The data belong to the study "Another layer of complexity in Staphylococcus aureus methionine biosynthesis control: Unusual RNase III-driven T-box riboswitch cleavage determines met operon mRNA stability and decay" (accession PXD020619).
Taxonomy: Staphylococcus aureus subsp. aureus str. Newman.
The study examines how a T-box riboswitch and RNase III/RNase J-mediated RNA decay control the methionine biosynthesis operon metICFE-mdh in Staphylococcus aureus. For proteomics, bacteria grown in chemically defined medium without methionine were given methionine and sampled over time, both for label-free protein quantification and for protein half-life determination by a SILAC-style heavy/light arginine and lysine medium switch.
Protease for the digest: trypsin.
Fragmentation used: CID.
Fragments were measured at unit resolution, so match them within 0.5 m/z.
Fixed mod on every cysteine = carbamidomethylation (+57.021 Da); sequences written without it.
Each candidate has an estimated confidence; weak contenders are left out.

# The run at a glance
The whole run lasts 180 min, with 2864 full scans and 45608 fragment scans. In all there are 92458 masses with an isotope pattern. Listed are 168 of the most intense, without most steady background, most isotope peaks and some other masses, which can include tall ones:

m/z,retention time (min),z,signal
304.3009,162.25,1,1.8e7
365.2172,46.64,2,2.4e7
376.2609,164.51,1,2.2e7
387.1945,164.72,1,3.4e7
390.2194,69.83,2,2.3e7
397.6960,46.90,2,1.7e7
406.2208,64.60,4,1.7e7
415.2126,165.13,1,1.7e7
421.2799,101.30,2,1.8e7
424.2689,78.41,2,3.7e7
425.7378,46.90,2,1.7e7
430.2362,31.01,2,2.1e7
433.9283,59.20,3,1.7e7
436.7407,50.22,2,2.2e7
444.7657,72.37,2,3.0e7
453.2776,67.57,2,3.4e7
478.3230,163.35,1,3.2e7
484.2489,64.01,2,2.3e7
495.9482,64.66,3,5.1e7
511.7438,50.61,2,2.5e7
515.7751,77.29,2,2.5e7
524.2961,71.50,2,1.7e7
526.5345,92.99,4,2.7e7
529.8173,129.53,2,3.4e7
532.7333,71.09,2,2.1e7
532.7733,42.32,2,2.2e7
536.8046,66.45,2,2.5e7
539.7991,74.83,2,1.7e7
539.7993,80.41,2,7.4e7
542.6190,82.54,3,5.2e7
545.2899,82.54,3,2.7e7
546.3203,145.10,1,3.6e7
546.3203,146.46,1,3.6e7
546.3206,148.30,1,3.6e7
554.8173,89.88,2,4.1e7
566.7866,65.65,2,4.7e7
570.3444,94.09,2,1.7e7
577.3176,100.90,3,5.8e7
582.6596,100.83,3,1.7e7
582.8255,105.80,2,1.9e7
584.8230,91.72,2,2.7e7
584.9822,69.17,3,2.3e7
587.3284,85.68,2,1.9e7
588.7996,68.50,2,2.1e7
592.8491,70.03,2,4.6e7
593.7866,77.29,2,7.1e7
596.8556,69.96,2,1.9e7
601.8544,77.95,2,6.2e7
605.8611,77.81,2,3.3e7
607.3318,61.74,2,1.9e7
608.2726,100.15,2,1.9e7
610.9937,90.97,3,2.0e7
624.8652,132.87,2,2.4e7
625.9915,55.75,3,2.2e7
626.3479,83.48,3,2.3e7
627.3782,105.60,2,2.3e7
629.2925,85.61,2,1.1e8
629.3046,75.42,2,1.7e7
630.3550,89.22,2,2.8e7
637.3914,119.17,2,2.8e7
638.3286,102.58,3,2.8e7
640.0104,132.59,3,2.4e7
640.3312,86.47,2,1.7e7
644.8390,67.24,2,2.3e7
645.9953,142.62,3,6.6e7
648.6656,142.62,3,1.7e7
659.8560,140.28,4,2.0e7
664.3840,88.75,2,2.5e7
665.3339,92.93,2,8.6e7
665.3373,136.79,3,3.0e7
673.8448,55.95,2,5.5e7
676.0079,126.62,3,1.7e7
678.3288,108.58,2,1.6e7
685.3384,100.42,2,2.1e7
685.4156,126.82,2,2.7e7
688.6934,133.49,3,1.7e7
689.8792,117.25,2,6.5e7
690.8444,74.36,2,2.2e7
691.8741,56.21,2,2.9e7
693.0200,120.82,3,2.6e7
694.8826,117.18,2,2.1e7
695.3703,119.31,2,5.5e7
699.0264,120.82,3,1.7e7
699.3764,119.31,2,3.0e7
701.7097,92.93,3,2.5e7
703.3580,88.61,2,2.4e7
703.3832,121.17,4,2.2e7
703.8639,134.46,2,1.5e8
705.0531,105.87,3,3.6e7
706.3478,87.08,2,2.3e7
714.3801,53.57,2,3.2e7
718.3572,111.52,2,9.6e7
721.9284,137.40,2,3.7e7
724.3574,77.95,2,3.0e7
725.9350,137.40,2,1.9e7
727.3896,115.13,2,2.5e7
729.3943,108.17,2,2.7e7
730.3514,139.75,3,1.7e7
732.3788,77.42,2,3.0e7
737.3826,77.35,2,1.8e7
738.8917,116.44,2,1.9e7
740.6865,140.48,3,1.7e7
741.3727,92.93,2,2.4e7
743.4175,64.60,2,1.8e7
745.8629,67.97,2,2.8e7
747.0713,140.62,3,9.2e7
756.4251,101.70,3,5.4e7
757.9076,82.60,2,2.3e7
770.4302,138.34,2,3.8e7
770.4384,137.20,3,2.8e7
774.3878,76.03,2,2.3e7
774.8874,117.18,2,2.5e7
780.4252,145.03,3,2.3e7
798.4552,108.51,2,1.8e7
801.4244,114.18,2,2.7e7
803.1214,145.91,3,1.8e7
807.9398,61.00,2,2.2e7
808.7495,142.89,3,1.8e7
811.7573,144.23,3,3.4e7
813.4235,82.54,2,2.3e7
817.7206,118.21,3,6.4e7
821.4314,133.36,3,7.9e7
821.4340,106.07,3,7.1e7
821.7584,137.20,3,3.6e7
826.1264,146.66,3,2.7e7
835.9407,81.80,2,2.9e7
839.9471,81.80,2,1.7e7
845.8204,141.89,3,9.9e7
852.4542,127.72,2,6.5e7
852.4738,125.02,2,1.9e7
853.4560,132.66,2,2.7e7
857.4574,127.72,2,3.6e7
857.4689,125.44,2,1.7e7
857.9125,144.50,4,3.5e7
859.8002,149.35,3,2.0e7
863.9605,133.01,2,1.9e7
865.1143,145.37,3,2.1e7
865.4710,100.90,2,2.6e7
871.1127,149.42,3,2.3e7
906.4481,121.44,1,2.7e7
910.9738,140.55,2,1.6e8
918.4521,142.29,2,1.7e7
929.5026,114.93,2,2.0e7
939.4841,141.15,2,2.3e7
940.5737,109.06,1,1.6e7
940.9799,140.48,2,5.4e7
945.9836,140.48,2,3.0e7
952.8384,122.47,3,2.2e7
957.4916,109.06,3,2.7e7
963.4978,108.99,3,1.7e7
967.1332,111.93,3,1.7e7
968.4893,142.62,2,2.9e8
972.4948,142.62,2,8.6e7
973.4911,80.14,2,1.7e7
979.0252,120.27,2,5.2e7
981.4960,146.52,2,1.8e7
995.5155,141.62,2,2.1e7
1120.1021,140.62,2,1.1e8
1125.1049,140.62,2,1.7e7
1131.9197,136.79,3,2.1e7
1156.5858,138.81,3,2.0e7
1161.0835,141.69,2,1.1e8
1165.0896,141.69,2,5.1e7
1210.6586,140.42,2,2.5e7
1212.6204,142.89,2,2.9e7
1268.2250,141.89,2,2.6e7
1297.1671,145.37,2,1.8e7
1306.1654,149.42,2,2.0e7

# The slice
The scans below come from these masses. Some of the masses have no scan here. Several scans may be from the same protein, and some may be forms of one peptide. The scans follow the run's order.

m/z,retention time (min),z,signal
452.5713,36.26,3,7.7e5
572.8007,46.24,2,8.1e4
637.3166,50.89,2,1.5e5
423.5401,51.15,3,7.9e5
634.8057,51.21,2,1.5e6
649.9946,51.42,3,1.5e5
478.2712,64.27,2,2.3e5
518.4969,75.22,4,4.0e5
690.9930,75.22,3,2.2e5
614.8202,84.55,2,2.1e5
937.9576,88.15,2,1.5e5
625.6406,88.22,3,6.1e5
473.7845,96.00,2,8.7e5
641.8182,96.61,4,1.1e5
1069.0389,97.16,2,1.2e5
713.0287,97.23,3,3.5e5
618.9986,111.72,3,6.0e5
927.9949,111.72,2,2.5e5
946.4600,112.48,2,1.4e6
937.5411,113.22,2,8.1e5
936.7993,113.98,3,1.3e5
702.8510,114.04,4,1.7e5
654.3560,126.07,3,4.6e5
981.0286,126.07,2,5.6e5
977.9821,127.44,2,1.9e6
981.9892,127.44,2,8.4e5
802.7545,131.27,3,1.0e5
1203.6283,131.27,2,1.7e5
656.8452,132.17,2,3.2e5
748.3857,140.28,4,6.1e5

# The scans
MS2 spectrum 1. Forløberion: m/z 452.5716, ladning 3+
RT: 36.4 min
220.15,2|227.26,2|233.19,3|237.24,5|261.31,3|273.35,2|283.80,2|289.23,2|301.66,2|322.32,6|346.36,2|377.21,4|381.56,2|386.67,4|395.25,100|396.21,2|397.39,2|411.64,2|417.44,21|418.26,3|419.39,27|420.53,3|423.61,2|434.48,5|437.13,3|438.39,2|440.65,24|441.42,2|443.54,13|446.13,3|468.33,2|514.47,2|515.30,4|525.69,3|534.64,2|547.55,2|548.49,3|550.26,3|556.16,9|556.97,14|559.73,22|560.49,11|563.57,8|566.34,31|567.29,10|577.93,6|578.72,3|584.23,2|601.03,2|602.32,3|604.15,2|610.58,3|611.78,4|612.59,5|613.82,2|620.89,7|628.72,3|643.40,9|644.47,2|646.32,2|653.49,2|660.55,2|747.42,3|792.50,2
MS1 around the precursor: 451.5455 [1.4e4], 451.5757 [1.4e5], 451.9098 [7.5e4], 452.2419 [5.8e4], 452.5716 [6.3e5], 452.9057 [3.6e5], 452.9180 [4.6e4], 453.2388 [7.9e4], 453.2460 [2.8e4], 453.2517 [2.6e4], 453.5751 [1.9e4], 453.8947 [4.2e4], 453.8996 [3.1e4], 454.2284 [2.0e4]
Best match: unassigned

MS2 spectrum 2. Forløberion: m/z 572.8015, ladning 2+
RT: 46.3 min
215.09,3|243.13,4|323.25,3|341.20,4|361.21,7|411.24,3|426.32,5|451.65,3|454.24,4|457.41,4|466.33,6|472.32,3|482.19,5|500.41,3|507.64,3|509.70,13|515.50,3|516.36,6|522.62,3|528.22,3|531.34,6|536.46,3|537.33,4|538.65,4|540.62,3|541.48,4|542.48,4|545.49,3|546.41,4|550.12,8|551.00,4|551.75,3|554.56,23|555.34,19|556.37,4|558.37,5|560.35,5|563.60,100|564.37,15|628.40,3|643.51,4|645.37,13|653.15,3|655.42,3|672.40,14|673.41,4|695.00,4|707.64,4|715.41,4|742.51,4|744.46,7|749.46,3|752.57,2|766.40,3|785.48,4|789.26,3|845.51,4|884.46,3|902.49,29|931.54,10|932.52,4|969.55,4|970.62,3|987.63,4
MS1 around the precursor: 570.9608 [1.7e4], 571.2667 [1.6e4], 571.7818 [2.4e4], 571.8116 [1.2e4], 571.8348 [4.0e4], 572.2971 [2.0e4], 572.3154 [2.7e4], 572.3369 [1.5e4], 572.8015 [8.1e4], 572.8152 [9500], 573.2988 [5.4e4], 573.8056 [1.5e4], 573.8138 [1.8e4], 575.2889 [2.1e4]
Best match: IEGTVNGIGER, almost certain, 99%
Protein: 2-isopropylmalate synthase (leuA, A6QIQ3)
Assignments: 361.21 (y3); 531.34 (y5); 645.37 (y6); 744.46 (y7); 845.51 (y8); 902.49 (y9); 243.13 (b2); 500.41 (b5); 884.46 (y9-H2O); 766.40 (b8-H2O); 215.09 (a2); 472.32 (a5); 563.60 (precursor-H2O++)

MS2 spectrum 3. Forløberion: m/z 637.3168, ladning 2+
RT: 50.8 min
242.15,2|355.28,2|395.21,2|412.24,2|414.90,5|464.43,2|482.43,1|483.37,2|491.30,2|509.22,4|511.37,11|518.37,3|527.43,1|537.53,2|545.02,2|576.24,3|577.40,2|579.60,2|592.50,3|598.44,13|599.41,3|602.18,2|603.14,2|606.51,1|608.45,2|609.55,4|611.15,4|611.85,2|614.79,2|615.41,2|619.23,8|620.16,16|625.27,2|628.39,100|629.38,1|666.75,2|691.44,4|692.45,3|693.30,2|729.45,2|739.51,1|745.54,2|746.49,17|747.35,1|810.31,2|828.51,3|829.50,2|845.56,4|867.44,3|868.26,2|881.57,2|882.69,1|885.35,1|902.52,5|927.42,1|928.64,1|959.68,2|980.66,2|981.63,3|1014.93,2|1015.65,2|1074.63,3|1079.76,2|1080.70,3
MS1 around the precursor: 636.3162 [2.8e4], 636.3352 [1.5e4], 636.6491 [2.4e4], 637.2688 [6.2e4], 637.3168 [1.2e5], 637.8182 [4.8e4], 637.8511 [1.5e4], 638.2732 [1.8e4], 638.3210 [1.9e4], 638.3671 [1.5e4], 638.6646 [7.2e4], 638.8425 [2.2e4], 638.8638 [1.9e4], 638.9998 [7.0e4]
Best match: QADNVNNYLSK(+8), almost certain, 99%
Protein: Single-stranded DNA-binding protein (NWMN_0358, A0A0H3K684)
Assignments: 518.37 (y4); 746.49 (y6); 845.56 (y7); 1074.63 (y9); 828.51 (y7-NH3); 412.24 (b4-NH3); 511.37 (b5-NH3); 902.52 (b8-NH3); 1015.65 (b9-NH3); 628.39 (precursor-H2O++); 747.35 (y6 13C); 829.50 (y7-NH3 13C)

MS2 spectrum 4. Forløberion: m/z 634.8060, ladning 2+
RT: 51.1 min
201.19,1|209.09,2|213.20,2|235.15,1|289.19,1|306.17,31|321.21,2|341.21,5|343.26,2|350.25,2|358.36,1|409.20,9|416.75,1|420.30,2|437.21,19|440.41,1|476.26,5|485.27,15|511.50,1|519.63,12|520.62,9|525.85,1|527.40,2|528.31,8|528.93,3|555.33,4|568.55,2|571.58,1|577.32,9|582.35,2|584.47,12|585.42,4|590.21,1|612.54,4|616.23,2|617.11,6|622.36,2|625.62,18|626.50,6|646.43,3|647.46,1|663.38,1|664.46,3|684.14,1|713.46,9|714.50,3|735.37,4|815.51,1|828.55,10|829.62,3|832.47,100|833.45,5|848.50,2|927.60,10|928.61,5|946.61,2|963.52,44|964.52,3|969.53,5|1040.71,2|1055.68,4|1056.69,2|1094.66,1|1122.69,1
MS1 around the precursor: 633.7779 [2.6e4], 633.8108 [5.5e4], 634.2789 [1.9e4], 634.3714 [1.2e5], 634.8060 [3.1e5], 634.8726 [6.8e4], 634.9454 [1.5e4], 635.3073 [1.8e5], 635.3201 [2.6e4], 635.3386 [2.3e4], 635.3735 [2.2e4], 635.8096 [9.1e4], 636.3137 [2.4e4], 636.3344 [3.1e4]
Best match: DIAHPINSDMR, almost certain, 99%
Protein: Putative septation protein SpoVG (spoVG, A6QEF1)
Assignments: 306.17 (y2); 622.36 (y5); 735.37 (y6); 832.47 (y7); 969.53 (y8); 485.27 (y8++); 577.32 (y10++); 437.21 (b4); 848.50 (b8); 963.52 (b9); 476.26 (y8-H2O++); 946.61 (b9-NH3); 409.20 (a4); 625.62 (precursor-H2O++); 833.45 (y7 13C); 964.52 (b9 13C)

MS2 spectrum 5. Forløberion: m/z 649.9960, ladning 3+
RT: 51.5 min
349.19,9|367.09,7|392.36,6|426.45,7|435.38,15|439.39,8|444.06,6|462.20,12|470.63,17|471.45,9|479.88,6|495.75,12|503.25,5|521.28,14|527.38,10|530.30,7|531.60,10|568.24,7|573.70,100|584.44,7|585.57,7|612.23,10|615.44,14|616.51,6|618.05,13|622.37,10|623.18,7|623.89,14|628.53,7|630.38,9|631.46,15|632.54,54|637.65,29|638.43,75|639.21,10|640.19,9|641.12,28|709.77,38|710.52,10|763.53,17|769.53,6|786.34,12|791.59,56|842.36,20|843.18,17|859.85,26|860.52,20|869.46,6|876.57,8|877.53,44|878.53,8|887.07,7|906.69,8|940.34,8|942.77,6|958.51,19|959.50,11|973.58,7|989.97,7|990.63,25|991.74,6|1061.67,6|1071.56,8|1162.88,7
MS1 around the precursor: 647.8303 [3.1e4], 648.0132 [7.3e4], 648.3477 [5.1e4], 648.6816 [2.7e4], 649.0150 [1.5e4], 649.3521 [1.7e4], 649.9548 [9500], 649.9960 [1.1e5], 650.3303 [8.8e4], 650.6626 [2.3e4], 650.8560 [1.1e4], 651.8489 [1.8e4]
Best match: NDHYGAQTALNLEETK(+8)K(+8), almost certain, 99%
Protein: 2-isopropylmalate synthase (leuA, A6QIQ3)
Assignments: 392.36 (y3); 521.28 (y4); 763.53 (y6); 877.53 (y7); 439.39 (y7++); 990.63 (y8); 495.75 (y8++); 1061.67 (y9); 531.60 (y9++); 709.77 (y13++); 791.59 (y14++); 859.85 (y15++); 573.70 (y15+++); 612.23 (y16+++); 367.09 (b3); 530.30 (b4); 786.34 (b7); 958.51 (b9); 479.88 (b9++); 1071.56 (b10); 973.58 (y8-NH3); 349.19 (b3-H2O); 869.46 (b8-H2O); 435.38 (b8-H2O++); 527.38 (b10-H2O++); 584.44 (b11-H2O++); 878.53 (y7 13C); 959.50 (b9 13C); 991.74 (y8 13C)

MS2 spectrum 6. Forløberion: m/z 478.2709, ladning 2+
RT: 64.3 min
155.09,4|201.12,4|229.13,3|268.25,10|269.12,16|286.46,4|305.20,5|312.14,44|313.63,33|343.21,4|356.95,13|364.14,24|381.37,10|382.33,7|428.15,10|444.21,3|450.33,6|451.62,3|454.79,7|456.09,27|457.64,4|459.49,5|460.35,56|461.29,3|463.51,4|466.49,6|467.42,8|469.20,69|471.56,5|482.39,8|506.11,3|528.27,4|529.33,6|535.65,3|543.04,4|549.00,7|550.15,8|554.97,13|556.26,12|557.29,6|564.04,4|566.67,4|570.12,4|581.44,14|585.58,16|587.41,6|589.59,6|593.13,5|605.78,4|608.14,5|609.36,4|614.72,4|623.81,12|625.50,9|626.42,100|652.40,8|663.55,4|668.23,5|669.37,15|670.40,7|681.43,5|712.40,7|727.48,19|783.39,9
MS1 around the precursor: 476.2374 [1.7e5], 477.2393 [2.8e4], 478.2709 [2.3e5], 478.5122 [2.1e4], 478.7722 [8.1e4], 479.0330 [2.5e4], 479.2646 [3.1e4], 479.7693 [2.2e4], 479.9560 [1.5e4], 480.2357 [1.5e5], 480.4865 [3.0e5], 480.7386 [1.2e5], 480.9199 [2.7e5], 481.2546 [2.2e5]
Best match: EVTPFLNK(+8), almost certain, 99%
Protein: Lipoteichoic acid synthase (ltaS, Q99VQ4)
Assignments: 155.09 (y1); 269.12 (y2); 529.33 (y4); 626.42 (y5); 313.63 (y5++); 727.48 (y6); 229.13 (b2); 312.14 (b3-H2O); 556.26 (b5-H2O); 669.37 (b6-H2O); 783.39 (b7-H2O); 201.12 (a2); 364.14 (y3-H2O or y6++); 469.20 (precursor-H2O++); 557.29 (b5-H2O 13C); 670.40 (b6-H2O 13C)

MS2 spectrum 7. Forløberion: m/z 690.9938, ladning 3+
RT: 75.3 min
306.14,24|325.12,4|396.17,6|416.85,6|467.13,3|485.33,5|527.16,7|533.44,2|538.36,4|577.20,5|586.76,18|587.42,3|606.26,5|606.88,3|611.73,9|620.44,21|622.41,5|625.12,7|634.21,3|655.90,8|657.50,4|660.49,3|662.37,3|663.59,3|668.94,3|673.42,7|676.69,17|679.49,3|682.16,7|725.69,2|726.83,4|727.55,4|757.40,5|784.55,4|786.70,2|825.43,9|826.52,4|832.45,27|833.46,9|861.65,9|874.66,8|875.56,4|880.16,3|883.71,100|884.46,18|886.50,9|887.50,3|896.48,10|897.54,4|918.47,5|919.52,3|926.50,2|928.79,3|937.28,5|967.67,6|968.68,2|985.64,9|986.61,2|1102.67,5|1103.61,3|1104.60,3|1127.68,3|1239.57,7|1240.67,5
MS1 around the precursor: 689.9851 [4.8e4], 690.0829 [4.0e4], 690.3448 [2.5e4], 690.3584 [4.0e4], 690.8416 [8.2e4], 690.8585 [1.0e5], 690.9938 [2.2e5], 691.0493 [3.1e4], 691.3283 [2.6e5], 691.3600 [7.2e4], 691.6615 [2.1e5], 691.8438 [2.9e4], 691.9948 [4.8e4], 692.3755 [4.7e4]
Against scan 4, this peptide measures about 802.36 Da heavier. Recurring here: scan 4's y2, y5 and y7. Moved by the same mass: scan 4's b4 to 1239.57 (b11 here).
Best match: TPDGEFRDIAHPINSDMR, almost certain, 99%
Protein: Putative septation protein SpoVG (spoVG, A6QEF1)
Assignments: 306.14 (y2); 622.41 (y5); 832.45 (y7); 586.76 (y15+++); 985.64 (y17++); 918.47 (b8); 1102.67 (b10); 1239.57 (b11); 620.44 (b11++); 668.94 (b12++); 883.71 (b16++); 874.66 (b16-H2O++); 611.73 (b11-NH3++ or b11-H2O++); 833.46 (y7 13C); 919.52 (b8 13C); 1103.61 (b10 13C); 1240.67 (b11 13C)

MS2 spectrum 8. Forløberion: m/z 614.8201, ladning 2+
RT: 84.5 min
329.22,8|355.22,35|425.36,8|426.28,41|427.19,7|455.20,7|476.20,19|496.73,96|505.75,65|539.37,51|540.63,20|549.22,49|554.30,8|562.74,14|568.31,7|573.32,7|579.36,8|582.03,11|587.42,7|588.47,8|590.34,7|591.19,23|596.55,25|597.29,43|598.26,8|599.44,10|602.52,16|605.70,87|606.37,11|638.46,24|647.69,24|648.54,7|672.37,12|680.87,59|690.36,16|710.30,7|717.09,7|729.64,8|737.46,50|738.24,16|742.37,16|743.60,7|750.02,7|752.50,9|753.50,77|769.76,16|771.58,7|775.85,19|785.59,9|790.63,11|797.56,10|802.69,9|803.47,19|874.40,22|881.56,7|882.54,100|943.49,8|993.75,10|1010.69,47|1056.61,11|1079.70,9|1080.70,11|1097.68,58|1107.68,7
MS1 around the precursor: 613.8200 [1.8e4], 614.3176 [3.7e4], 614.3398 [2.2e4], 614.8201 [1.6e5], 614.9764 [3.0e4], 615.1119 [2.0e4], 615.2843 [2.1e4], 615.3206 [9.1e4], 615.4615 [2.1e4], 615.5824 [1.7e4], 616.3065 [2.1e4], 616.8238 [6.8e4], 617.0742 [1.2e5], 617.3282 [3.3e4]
Best match: MSQEDVLASIK(+8), almost certain, 99%
Protein: 2-isopropylmalate synthase (leuA, A6QIQ3)
Assignments: 355.22 (y3); 426.28 (y4); 539.37 (y5); 638.46 (y6); 753.50 (y7); 882.54 (y8); 1010.69 (y9); 505.75 (y9++); 1097.68 (y10); 549.22 (y10++); 476.20 (b4); 591.19 (b5); 690.36 (b6); 803.47 (b7); 874.40 (b8); 329.22 (b3-H2O); 573.32 (b5-H2O); 672.37 (b6-H2O); 943.49 (b9-H2O); 1056.61 (b10-H2O); 605.70 (precursor-H2O++); 427.19 (y4 13C)

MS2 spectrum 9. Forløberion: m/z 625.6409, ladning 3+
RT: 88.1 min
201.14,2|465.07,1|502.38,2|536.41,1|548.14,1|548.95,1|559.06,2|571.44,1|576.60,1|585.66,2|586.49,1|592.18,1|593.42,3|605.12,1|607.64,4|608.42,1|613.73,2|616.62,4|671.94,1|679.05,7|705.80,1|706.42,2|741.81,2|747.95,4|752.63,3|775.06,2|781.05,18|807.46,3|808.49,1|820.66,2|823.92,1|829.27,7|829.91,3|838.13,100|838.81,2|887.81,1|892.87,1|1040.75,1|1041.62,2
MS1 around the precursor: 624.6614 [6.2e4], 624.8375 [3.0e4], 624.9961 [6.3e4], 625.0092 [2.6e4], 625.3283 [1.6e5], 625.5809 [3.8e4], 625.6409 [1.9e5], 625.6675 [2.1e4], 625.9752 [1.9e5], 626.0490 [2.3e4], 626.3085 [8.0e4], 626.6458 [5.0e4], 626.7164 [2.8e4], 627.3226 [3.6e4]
Best match: TVNGFGIDHDILQASCK, almost certain, 99%
Protein: 2-isopropylmalate synthase (leuA, A6QIQ3)
Assignments: 593.42 (y5); 679.05 (y12++); 752.63 (y13++); 781.05 (y14++); 838.13 (y15++)

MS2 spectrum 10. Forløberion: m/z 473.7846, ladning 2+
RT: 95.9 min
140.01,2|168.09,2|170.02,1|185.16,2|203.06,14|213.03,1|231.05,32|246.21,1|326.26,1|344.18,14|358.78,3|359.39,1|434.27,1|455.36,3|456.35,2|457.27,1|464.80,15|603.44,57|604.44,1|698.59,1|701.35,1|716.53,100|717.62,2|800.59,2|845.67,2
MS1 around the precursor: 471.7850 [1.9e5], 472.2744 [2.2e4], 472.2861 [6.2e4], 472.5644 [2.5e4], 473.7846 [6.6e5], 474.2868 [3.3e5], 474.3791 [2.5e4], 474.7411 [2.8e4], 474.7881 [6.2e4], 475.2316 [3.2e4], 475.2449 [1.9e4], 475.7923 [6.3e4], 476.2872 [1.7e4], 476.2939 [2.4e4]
Best match: TELPFLVK, almost certain, 99%
Protein: 2-isopropylmalate synthase (leuA, A6QIQ3)
Assignments: 246.21 (y2); 603.44 (y5); 716.53 (y6); 358.78 (y6++); 845.67 (y7); 231.05 (b2); 344.18 (b3); 800.59 (b7); 203.06 (a2); 464.80 (precursor-H2O++); 604.44 (y5 13C); 717.62 (y6 13C)

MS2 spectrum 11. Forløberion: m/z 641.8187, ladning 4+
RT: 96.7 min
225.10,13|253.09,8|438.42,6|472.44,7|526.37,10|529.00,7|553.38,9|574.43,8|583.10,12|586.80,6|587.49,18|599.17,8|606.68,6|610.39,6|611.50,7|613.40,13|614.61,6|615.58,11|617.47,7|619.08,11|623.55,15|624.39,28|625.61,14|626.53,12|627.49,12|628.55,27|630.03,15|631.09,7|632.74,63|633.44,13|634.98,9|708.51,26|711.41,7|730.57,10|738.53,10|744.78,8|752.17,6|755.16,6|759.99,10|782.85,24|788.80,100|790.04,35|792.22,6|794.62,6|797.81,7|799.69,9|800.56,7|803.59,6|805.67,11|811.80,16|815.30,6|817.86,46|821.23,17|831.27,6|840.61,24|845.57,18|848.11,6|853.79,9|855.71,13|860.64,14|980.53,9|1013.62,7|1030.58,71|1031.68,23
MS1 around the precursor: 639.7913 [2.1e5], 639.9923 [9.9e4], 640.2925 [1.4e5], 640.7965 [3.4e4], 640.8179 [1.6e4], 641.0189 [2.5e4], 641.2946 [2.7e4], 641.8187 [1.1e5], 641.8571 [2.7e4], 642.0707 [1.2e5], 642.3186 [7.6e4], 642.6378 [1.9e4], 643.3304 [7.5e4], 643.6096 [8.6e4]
Best match: LSSGK(+8)EQFTYFPNFFHQTGQGK(+8), almost certain, 99%
Protein: Lipoteichoic acid synthase (ltaS, Q99VQ4)
Assignments: 634.98 (y11++); 708.51 (y12++); 840.61 (y14++); 759.99 (y19+++); 788.80 (y20+++); 817.86 (y21+++); 610.39 (b6); 738.53 (b7)

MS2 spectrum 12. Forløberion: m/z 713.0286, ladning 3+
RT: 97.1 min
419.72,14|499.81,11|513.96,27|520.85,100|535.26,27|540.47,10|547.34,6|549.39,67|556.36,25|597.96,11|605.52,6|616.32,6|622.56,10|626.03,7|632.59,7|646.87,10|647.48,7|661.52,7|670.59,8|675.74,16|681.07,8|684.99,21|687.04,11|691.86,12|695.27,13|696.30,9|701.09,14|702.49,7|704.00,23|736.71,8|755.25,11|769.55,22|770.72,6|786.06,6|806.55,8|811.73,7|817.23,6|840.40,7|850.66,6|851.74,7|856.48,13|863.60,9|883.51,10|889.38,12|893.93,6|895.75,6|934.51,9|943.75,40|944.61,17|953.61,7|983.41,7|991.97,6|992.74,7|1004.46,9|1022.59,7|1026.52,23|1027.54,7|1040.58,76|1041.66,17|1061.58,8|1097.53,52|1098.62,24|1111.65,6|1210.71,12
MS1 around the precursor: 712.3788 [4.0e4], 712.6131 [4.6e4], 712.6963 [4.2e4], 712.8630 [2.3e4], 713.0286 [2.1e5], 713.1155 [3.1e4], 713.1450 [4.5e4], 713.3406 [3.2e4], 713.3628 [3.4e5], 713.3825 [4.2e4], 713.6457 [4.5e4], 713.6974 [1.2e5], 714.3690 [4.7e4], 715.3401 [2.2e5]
Best match: AR(+10)EYFEGYAPSSPSFALVK(+8), almost certain, 99%
Protein: Bacilliredoxin SAV1514 (SAV1514, Q99TX9)
Assignments: 769.55 (y7); 856.48 (y8); 943.75 (y9); 1040.58 (y10); 520.85 (y10++); 1111.65 (y11); 556.36 (y11++); 806.55 (b6); 1026.52 (b8); 513.96 (b8++); 1097.53 (b9); 549.39 (b9++); 597.96 (b10++); 684.99 (b12++); 850.66 (b15++); 991.97 (b18++); 1022.59 (y10-H2O); 547.34 (y11-H2O++); 540.47 (b9-H2O++); 770.72 (y7 13C); 944.61 (y9 13C); 1027.54 (b8 13C); 1041.66 (y10 13C); 1098.62 (b9 13C)

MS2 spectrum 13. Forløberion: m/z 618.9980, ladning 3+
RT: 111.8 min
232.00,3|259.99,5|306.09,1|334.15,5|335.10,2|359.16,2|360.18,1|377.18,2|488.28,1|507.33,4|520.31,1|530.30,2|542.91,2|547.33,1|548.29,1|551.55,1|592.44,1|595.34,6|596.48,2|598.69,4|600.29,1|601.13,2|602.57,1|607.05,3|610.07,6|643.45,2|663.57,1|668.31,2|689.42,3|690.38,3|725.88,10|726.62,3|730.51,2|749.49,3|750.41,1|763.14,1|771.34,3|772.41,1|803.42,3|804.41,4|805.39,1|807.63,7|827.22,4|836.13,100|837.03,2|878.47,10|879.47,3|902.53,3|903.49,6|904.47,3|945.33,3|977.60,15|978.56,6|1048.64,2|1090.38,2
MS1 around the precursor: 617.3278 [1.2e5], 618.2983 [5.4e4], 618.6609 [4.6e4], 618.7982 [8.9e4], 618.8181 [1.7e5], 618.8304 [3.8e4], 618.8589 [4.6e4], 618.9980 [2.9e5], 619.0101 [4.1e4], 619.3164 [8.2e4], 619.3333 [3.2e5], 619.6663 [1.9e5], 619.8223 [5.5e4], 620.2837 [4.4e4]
Best match: ALGYDIDK(+8)EAQIDLFK(+8), almost certain, 99%
Protein: 2-isopropylmalate synthase (leuA, A6QIQ3)
Assignments: 643.45 (y5); 771.34 (y6); 668.31 (y11++); 725.88 (y12++); 807.63 (y13++); 836.13 (y14++); 507.33 (b9++); 607.05 (b11++); 772.41 (y6 13C)

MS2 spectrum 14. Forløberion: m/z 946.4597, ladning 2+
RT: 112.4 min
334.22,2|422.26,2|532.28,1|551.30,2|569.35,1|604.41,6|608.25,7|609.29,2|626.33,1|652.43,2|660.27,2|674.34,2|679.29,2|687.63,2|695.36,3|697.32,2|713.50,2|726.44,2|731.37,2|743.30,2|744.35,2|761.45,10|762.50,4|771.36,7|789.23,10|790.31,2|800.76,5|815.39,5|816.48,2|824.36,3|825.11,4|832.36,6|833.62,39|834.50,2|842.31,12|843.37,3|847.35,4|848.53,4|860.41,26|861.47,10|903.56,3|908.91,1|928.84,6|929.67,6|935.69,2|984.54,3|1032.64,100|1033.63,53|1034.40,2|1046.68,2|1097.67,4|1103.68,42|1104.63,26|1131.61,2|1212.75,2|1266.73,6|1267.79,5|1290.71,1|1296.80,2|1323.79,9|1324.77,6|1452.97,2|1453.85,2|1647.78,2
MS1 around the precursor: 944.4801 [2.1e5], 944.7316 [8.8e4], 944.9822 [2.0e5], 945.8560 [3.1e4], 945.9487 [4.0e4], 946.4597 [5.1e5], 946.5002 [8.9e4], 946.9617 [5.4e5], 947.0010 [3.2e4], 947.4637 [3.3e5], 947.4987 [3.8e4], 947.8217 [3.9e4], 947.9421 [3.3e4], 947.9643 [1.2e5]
Best match: EYFEGYAPSSPSFALVK, almost certain, 99%
Protein: Bacilliredoxin SAV1514 (SAV1514, Q99TX9)
Assignments: 761.45 (y7); 848.53 (y8); 1032.64 (y10); 1103.68 (y11); 1266.73 (y12); 1323.79 (y13); 626.33 (b5); 789.23 (b6); 860.41 (b7); 1131.61 (b10); 422.26 (b3-H2O); 551.30 (b4-H2O); 608.25 (b5-H2O); 771.36 (b6-H2O); 842.31 (b7-H2O); 832.36 (a7); 609.29 (b5-H2O 13C); 762.50 (y7 13C); 790.31 (b6 13C); 861.47 (b7 13C); 1033.63 (y10 13C); 1104.63 (y11 13C); 1267.79 (y12 13C); 1324.77 (y13 13C)

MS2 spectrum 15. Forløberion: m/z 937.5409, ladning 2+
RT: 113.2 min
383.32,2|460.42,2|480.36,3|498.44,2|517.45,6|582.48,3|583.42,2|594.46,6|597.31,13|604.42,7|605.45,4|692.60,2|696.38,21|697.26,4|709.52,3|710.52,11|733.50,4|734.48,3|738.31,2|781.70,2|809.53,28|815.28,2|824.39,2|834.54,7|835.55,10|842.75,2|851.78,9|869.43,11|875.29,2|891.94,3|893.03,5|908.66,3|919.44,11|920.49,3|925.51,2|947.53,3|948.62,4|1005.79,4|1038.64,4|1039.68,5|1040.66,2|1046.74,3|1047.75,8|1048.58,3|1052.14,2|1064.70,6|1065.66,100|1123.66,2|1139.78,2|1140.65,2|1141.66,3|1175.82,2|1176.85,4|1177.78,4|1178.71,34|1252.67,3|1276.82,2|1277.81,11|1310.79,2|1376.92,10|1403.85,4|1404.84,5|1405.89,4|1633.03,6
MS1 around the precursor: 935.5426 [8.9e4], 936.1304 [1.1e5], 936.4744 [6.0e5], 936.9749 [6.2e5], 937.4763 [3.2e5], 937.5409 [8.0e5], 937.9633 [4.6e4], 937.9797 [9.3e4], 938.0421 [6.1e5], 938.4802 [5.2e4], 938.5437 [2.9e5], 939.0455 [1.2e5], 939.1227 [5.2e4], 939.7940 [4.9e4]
Best match: AIVDVVVIPVGTEGPSVSK(+8), highly likely, 90%
Protein: Uncharacterized protein (NWMN_1450, A0A0H3K8C7)
Assignments: 582.48 (y6); 869.43 (y9); 1065.66 (y11); 1178.71 (y12); 1277.81 (y13); 1376.92 (y14); 498.44 (b5); 597.31 (b6); 696.38 (b7); 809.53 (b8); 1005.79 (b10); 1633.03 (b17); 1047.75 (y11-H2O); 480.36 (b5-H2O); 781.70 (a8); 697.26 (b7 13C)

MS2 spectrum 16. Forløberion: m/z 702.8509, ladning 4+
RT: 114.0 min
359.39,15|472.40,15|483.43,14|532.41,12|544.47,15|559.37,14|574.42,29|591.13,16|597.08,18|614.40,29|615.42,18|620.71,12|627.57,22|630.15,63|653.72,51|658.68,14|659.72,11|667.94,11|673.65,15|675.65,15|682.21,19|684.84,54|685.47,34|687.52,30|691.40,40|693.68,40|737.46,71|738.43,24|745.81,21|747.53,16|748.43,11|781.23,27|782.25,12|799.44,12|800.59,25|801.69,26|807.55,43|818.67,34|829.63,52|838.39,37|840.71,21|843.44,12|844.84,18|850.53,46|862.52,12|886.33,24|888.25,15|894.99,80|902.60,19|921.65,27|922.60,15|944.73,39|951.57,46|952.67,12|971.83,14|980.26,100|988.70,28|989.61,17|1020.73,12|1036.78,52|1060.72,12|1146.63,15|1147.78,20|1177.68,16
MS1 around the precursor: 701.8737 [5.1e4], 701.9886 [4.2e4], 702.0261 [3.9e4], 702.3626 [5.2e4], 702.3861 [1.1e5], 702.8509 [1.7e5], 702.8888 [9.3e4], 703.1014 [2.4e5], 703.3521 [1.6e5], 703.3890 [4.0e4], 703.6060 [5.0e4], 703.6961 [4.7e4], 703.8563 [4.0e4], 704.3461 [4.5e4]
Best match: DKEGHIYQDSSIGTGSIVAIYNAVDR, highly likely, 90%
Protein: 2-isopropylmalate synthase (leuA, A6QIQ3)
Assignments: 574.42 (y5); 737.46 (y6); 850.53 (y7); 921.65 (y8); 1020.73 (y9); 818.67 (y16++); 843.44 (b7); 687.52 (b12++); 838.39 (b16++); 894.99 (b17++); 944.73 (b18++); 630.15 (b18+++); 980.26 (b19++); 1036.78 (b20++); 807.55 (b23+++); 840.71 (b24+++); 829.63 (b16-H2O++); 738.43 (y6 13C); 922.60 (y8 13C)

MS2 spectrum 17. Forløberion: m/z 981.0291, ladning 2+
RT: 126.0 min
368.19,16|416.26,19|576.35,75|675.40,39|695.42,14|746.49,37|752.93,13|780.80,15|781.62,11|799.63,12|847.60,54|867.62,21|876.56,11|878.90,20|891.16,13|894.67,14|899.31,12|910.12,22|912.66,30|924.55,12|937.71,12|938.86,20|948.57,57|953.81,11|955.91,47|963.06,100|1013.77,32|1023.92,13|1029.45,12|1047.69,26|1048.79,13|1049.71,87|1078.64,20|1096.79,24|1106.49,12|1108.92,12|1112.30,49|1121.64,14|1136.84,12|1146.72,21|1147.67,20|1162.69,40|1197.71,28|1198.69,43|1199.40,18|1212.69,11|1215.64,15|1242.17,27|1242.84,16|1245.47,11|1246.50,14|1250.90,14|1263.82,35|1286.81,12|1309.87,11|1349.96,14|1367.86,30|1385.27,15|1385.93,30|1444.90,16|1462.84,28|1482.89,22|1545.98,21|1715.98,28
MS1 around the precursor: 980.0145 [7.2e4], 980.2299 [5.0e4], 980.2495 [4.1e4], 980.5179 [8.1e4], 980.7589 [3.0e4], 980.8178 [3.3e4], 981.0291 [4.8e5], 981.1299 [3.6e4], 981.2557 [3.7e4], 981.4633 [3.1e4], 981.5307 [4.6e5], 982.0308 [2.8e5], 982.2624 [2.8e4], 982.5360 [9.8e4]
Best match: SVQAIAQTLTTTAVCGLAR, almost certain, 99%
Protein: 2-isopropylmalate synthase (leuA, A6QIQ3)
Assignments: 416.26 (y4); 576.35 (y5); 675.40 (y6); 746.49 (y7); 847.60 (y8); 948.57 (y9); 1049.71 (y10); 1162.69 (y11); 1263.82 (y12); 1462.84 (y14); 937.71 (y18++); 799.63 (b8); 912.66 (b9); 1013.77 (b10); 1215.64 (b12); 1286.81 (b13); 1385.93 (b14); 1545.98 (b15); 1715.98 (b17); 1444.90 (y14-H2O); 894.67 (b9-H2O); 1096.79 (b11-H2O); 1197.71 (b12-H2O); 1367.86 (b14-H2O)

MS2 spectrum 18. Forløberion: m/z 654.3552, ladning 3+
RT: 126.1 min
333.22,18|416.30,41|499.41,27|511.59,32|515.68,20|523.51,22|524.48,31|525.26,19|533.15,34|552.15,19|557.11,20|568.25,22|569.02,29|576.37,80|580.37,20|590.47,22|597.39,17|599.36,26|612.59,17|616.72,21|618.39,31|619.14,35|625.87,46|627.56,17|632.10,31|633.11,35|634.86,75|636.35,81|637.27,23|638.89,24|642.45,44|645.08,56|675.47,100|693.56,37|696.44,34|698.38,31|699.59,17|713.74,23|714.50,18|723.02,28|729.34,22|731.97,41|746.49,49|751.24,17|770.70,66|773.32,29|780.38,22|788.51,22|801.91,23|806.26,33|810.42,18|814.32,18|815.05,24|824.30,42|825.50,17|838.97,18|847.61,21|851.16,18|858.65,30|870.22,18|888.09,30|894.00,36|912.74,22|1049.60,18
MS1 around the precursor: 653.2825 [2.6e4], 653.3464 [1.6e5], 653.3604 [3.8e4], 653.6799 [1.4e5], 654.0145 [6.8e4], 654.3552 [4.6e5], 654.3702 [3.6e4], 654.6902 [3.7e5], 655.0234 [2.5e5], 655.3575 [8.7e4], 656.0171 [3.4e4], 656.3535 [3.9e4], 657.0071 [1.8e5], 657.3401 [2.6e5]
The same neutral mass as scan 17, in a different charge state and at about the same time. Recurring here: scan 17's y4, y5, y6, y7, y8 and y10.
Best match: SVQAIAQTLTTTAVCGLAR, almost certain, 99%
Protein: 2-isopropylmalate synthase (leuA, A6QIQ3)
Assignments: 416.30 (y4); 576.37 (y5); 675.47 (y6); 746.49 (y7); 847.61 (y8); 1049.60 (y10); 696.44 (y13++); 731.97 (y14++); 788.51 (y15++); 824.30 (y16++); 888.09 (y17++); 499.41 (b5); 698.38 (b7); 693.56 (b14++); 801.91 (b16++); 858.65 (b17++); 894.00 (b18++); 599.36 (b12-H2O++)

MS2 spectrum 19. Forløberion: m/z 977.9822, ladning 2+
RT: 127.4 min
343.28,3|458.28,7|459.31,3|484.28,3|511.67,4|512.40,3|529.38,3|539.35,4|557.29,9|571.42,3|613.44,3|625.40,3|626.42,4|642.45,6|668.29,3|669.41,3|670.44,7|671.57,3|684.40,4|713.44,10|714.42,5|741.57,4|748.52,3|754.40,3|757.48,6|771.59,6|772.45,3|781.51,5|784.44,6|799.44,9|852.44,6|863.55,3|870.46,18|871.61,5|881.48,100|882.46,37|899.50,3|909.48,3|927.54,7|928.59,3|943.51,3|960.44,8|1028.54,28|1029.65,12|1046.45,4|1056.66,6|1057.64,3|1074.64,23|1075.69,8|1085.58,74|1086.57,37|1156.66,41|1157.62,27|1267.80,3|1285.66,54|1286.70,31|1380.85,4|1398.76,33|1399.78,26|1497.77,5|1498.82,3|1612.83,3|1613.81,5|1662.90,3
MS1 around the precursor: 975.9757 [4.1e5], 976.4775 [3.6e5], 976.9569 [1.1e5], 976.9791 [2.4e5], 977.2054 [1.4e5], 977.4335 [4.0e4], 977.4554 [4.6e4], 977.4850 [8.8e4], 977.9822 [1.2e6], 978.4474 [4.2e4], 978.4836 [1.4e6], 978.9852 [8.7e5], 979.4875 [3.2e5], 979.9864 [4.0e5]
Best match: WGVDVIEAGFPASSTGSFK, almost certain, 99%
Protein: 2-isopropylmalate synthase (leuA, A6QIQ3)
Assignments: 626.42 (y6); 713.44 (y7); 784.44 (y8); 881.48 (y9); 1028.54 (y10); 1085.58 (y11); 1156.66 (y12); 1285.66 (y13); 1398.76 (y14); 1497.77 (y15); 1612.83 (y16); 343.28 (b3); 458.28 (b4); 557.29 (b5); 670.44 (b6); 799.44 (b7); 870.46 (b8); 927.54 (b9); 1074.64 (b10); 863.55 (y9-H2O); 1267.80 (y13-H2O); 1380.85 (y14-H2O); 781.51 (b7-H2O); 852.44 (b8-H2O); 909.48 (b9-H2O); 1056.66 (b10-H2O); 529.38 (a5); 642.45 (a6); 771.59 (a7); 899.50 (a9); 459.31 (b4 13C); 671.57 (b6 13C); 714.42 (y7 13C); 871.61 (b8 13C); 882.46 (y9 13C); 928.59 (b9 13C); 1029.65 (y10 13C); 1057.64 (b10-H2O 13C); 1075.69 (b10 13C); 1086.57 (y11 13C); 1157.62 (y12 13C); 1286.70 (y13 13C); 1399.78 (y14 13C); 1498.82 (y15 13C)

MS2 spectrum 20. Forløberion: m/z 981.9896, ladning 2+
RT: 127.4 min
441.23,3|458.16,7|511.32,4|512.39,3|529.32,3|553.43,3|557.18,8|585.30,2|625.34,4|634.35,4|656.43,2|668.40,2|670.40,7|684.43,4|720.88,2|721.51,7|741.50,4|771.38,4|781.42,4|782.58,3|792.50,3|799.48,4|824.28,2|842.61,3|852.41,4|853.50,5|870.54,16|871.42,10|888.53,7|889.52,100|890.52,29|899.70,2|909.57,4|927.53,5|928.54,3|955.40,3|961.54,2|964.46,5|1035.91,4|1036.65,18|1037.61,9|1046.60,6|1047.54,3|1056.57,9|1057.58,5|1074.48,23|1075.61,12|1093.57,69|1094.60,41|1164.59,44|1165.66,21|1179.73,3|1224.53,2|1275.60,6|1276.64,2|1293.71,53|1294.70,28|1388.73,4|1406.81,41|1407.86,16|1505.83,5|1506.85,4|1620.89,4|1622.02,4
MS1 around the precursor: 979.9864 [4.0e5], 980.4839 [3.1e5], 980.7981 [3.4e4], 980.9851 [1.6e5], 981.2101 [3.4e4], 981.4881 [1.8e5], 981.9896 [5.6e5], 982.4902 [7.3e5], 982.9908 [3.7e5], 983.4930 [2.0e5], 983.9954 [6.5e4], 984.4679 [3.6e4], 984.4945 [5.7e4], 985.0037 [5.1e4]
Compared with scan 19, this peptide measures about 8.01 Da heavier. The peaks in common include that scan's b4, b5, b6, b7, b8, b9 and b10. Moved by the same mass: that scan's y6 to 634.35, y7 to 721.51, y8 to 792.50, y9 to 889.52, y10 to 1036.65.
Best match: WGVDVIEAGFPASSTGSFK(+8), almost certain, 99%
Protein: 2-isopropylmalate synthase (leuA, A6QIQ3)
Assignments: 634.35 (y6); 721.51 (y7); 792.50 (y8); 889.52 (y9); 1036.65 (y10); 1093.57 (y11); 1164.59 (y12); 1293.71 (y13); 1406.81 (y14); 1505.83 (y15); 1620.89 (y16); 458.16 (b4); 557.18 (b5); 670.40 (b6); 799.48 (b7); 870.54 (b8); 927.53 (b9); 1074.48 (b10); 1275.60 (y13-H2O); 781.42 (b7-H2O); 852.41 (b8-H2O); 909.57 (b9-H2O); 1056.57 (b10-H2O); 1224.53 (b12-H2O); 771.38 (a7); 842.61 (a8); 1046.60 (a10); 782.58 (b7-H2O 13C); 871.42 (b8 13C); 890.52 (y9 13C); 928.54 (b9 13C); 1037.61 (y10 13C); 1057.58 (b10-H2O 13C); 1075.61 (b10 13C); 1094.60 (y11 13C); 1165.66 (y12 13C); 1294.70 (y13 13C); 1407.86 (y14 13C); 1506.85 (y15 13C); 1622.02 (y16 13C)

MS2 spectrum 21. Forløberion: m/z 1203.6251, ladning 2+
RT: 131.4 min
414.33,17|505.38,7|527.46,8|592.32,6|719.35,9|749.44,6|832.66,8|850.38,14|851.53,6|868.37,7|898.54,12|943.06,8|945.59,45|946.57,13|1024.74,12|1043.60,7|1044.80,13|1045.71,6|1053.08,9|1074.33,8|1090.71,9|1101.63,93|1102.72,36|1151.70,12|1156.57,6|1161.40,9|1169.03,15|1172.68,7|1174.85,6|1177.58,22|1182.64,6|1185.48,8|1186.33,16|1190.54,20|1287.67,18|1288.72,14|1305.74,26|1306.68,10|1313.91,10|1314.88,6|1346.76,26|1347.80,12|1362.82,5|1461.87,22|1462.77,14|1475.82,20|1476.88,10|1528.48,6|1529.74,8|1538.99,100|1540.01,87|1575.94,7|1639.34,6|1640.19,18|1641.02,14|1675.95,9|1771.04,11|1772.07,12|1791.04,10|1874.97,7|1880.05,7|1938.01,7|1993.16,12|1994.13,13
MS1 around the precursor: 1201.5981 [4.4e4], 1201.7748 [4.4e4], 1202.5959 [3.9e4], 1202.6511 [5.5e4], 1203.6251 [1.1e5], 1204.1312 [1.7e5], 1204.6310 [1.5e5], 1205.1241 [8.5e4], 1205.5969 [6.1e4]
Best match: ETYEIMTPQLVGVSTTELPLGK, highly likely, 90%
Protein: 2-isopropylmalate synthase (leuA, A6QIQ3)
Assignments: 414.33 (y4); 527.46 (y5); 945.59 (y9); 1044.80 (y10); 1101.63 (y11); 1313.91 (y13); 1538.99 (y15); 1640.19 (y16); 1771.04 (y17); 868.37 (b7); 1305.74 (b11); 1362.82 (b12); 1461.87 (b13); 1880.05 (b17); 1993.16 (b18); 1182.64 (y12-H2O); 505.38 (b4-H2O); 749.44 (b6-H2O); 850.38 (b7-H2O); 1287.67 (b11-H2O); 851.53 (b7-H2O 13C); 946.57 (y9 13C); 1045.71 (y10 13C); 1102.72 (y11 13C); 1306.68 (b11 13C); 1314.88 (y13 13C); 1462.77 (b13 13C); 1540.01 (y15 13C); 1641.02 (y16 13C); 1772.07 (y17 13C); 1994.13 (b18 13C)

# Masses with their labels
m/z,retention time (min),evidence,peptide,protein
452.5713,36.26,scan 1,not assigned,-
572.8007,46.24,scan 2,IEGTVNGIGER,leuA
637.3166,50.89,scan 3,QADNVNNYLSK(+8),Single-stranded DNA-binding protein (A0A0H3K684)
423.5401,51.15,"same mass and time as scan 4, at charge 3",DIAHPINSDMR,spoVG
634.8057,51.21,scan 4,DIAHPINSDMR,spoVG
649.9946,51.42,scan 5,NDHYGAQTALNLEETK(+8)K(+8),leuA
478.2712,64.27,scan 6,EVTPFLNK(+8),ltaS
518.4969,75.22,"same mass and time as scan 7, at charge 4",TPDGEFRDIAHPINSDMR,spoVG
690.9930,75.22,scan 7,TPDGEFRDIAHPINSDMR,spoVG
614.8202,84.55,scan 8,MSQEDVLASIK(+8),leuA
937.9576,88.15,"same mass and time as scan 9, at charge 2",TVNGFGIDHDILQASCK,leuA
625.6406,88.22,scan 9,TVNGFGIDHDILQASCK,leuA
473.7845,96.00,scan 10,TELPFLVK,leuA
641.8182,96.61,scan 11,LSSGK(+8)EQFTYFPNFFHQTGQGK(+8),ltaS
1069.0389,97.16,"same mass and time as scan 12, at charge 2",AR(+10)EYFEGYAPSSPSFALVK(+8),SAV1514
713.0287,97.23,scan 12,AR(+10)EYFEGYAPSSPSFALVK(+8),SAV1514
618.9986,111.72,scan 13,ALGYDIDK(+8)EAQIDLFK(+8),leuA
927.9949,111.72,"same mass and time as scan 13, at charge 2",ALGYDIDK(+8)EAQIDLFK(+8),leuA
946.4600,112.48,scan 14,EYFEGYAPSSPSFALVK,SAV1514
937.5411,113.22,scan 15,AIVDVVVIPVGTEGPSVSK(+8),Uncharacterized protein (A0A0H3K8C7)
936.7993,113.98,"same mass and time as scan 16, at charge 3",DKEGHIYQDSSIGTGSIVAIYNAVDR,leuA
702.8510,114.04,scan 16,DKEGHIYQDSSIGTGSIVAIYNAVDR,leuA
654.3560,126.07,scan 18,SVQAIAQTLTTTAVCGLAR,leuA
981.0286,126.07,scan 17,SVQAIAQTLTTTAVCGLAR,leuA
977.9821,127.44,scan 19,WGVDVIEAGFPASSTGSFK,leuA
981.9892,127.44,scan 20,WGVDVIEAGFPASSTGSFK(+8),leuA
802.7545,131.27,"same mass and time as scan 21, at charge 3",ETYEIMTPQLVGVSTTELPLGK,leuA
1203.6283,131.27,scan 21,ETYEIMTPQLVGVSTTELPLGK,leuA
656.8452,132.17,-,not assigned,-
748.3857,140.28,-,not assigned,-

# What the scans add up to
- Scans 2, 5, 8, 9, 10, 13, 16, 17, 18, 19, 20 and 21: 10 peptides of 2-isopropylmalate synthase (leuA, A6QIQ3). These scans cover residues 38-75, 113-123, 146-153, 225-235, 252-268, 309-330, 343-358, 413-438 and 474-490 of its 509 residues.
- Scans 4 and 7: 2 peptides of Putative septation protein SpoVG (spoVG, A6QEF1). These scans cover residues 52-69 of its 100 residues.
- Scans 6 and 11: 2 peptides of Lipoteichoic acid synthase (ltaS, Q99VQ4). These scans cover residues 270-299 of its 646 residues.
- Scans 12 and 14: 2 peptides of Bacilliredoxin SAV1514 (SAV1514, Q99TX9). These scans cover residues 91-109 of its 145 residues.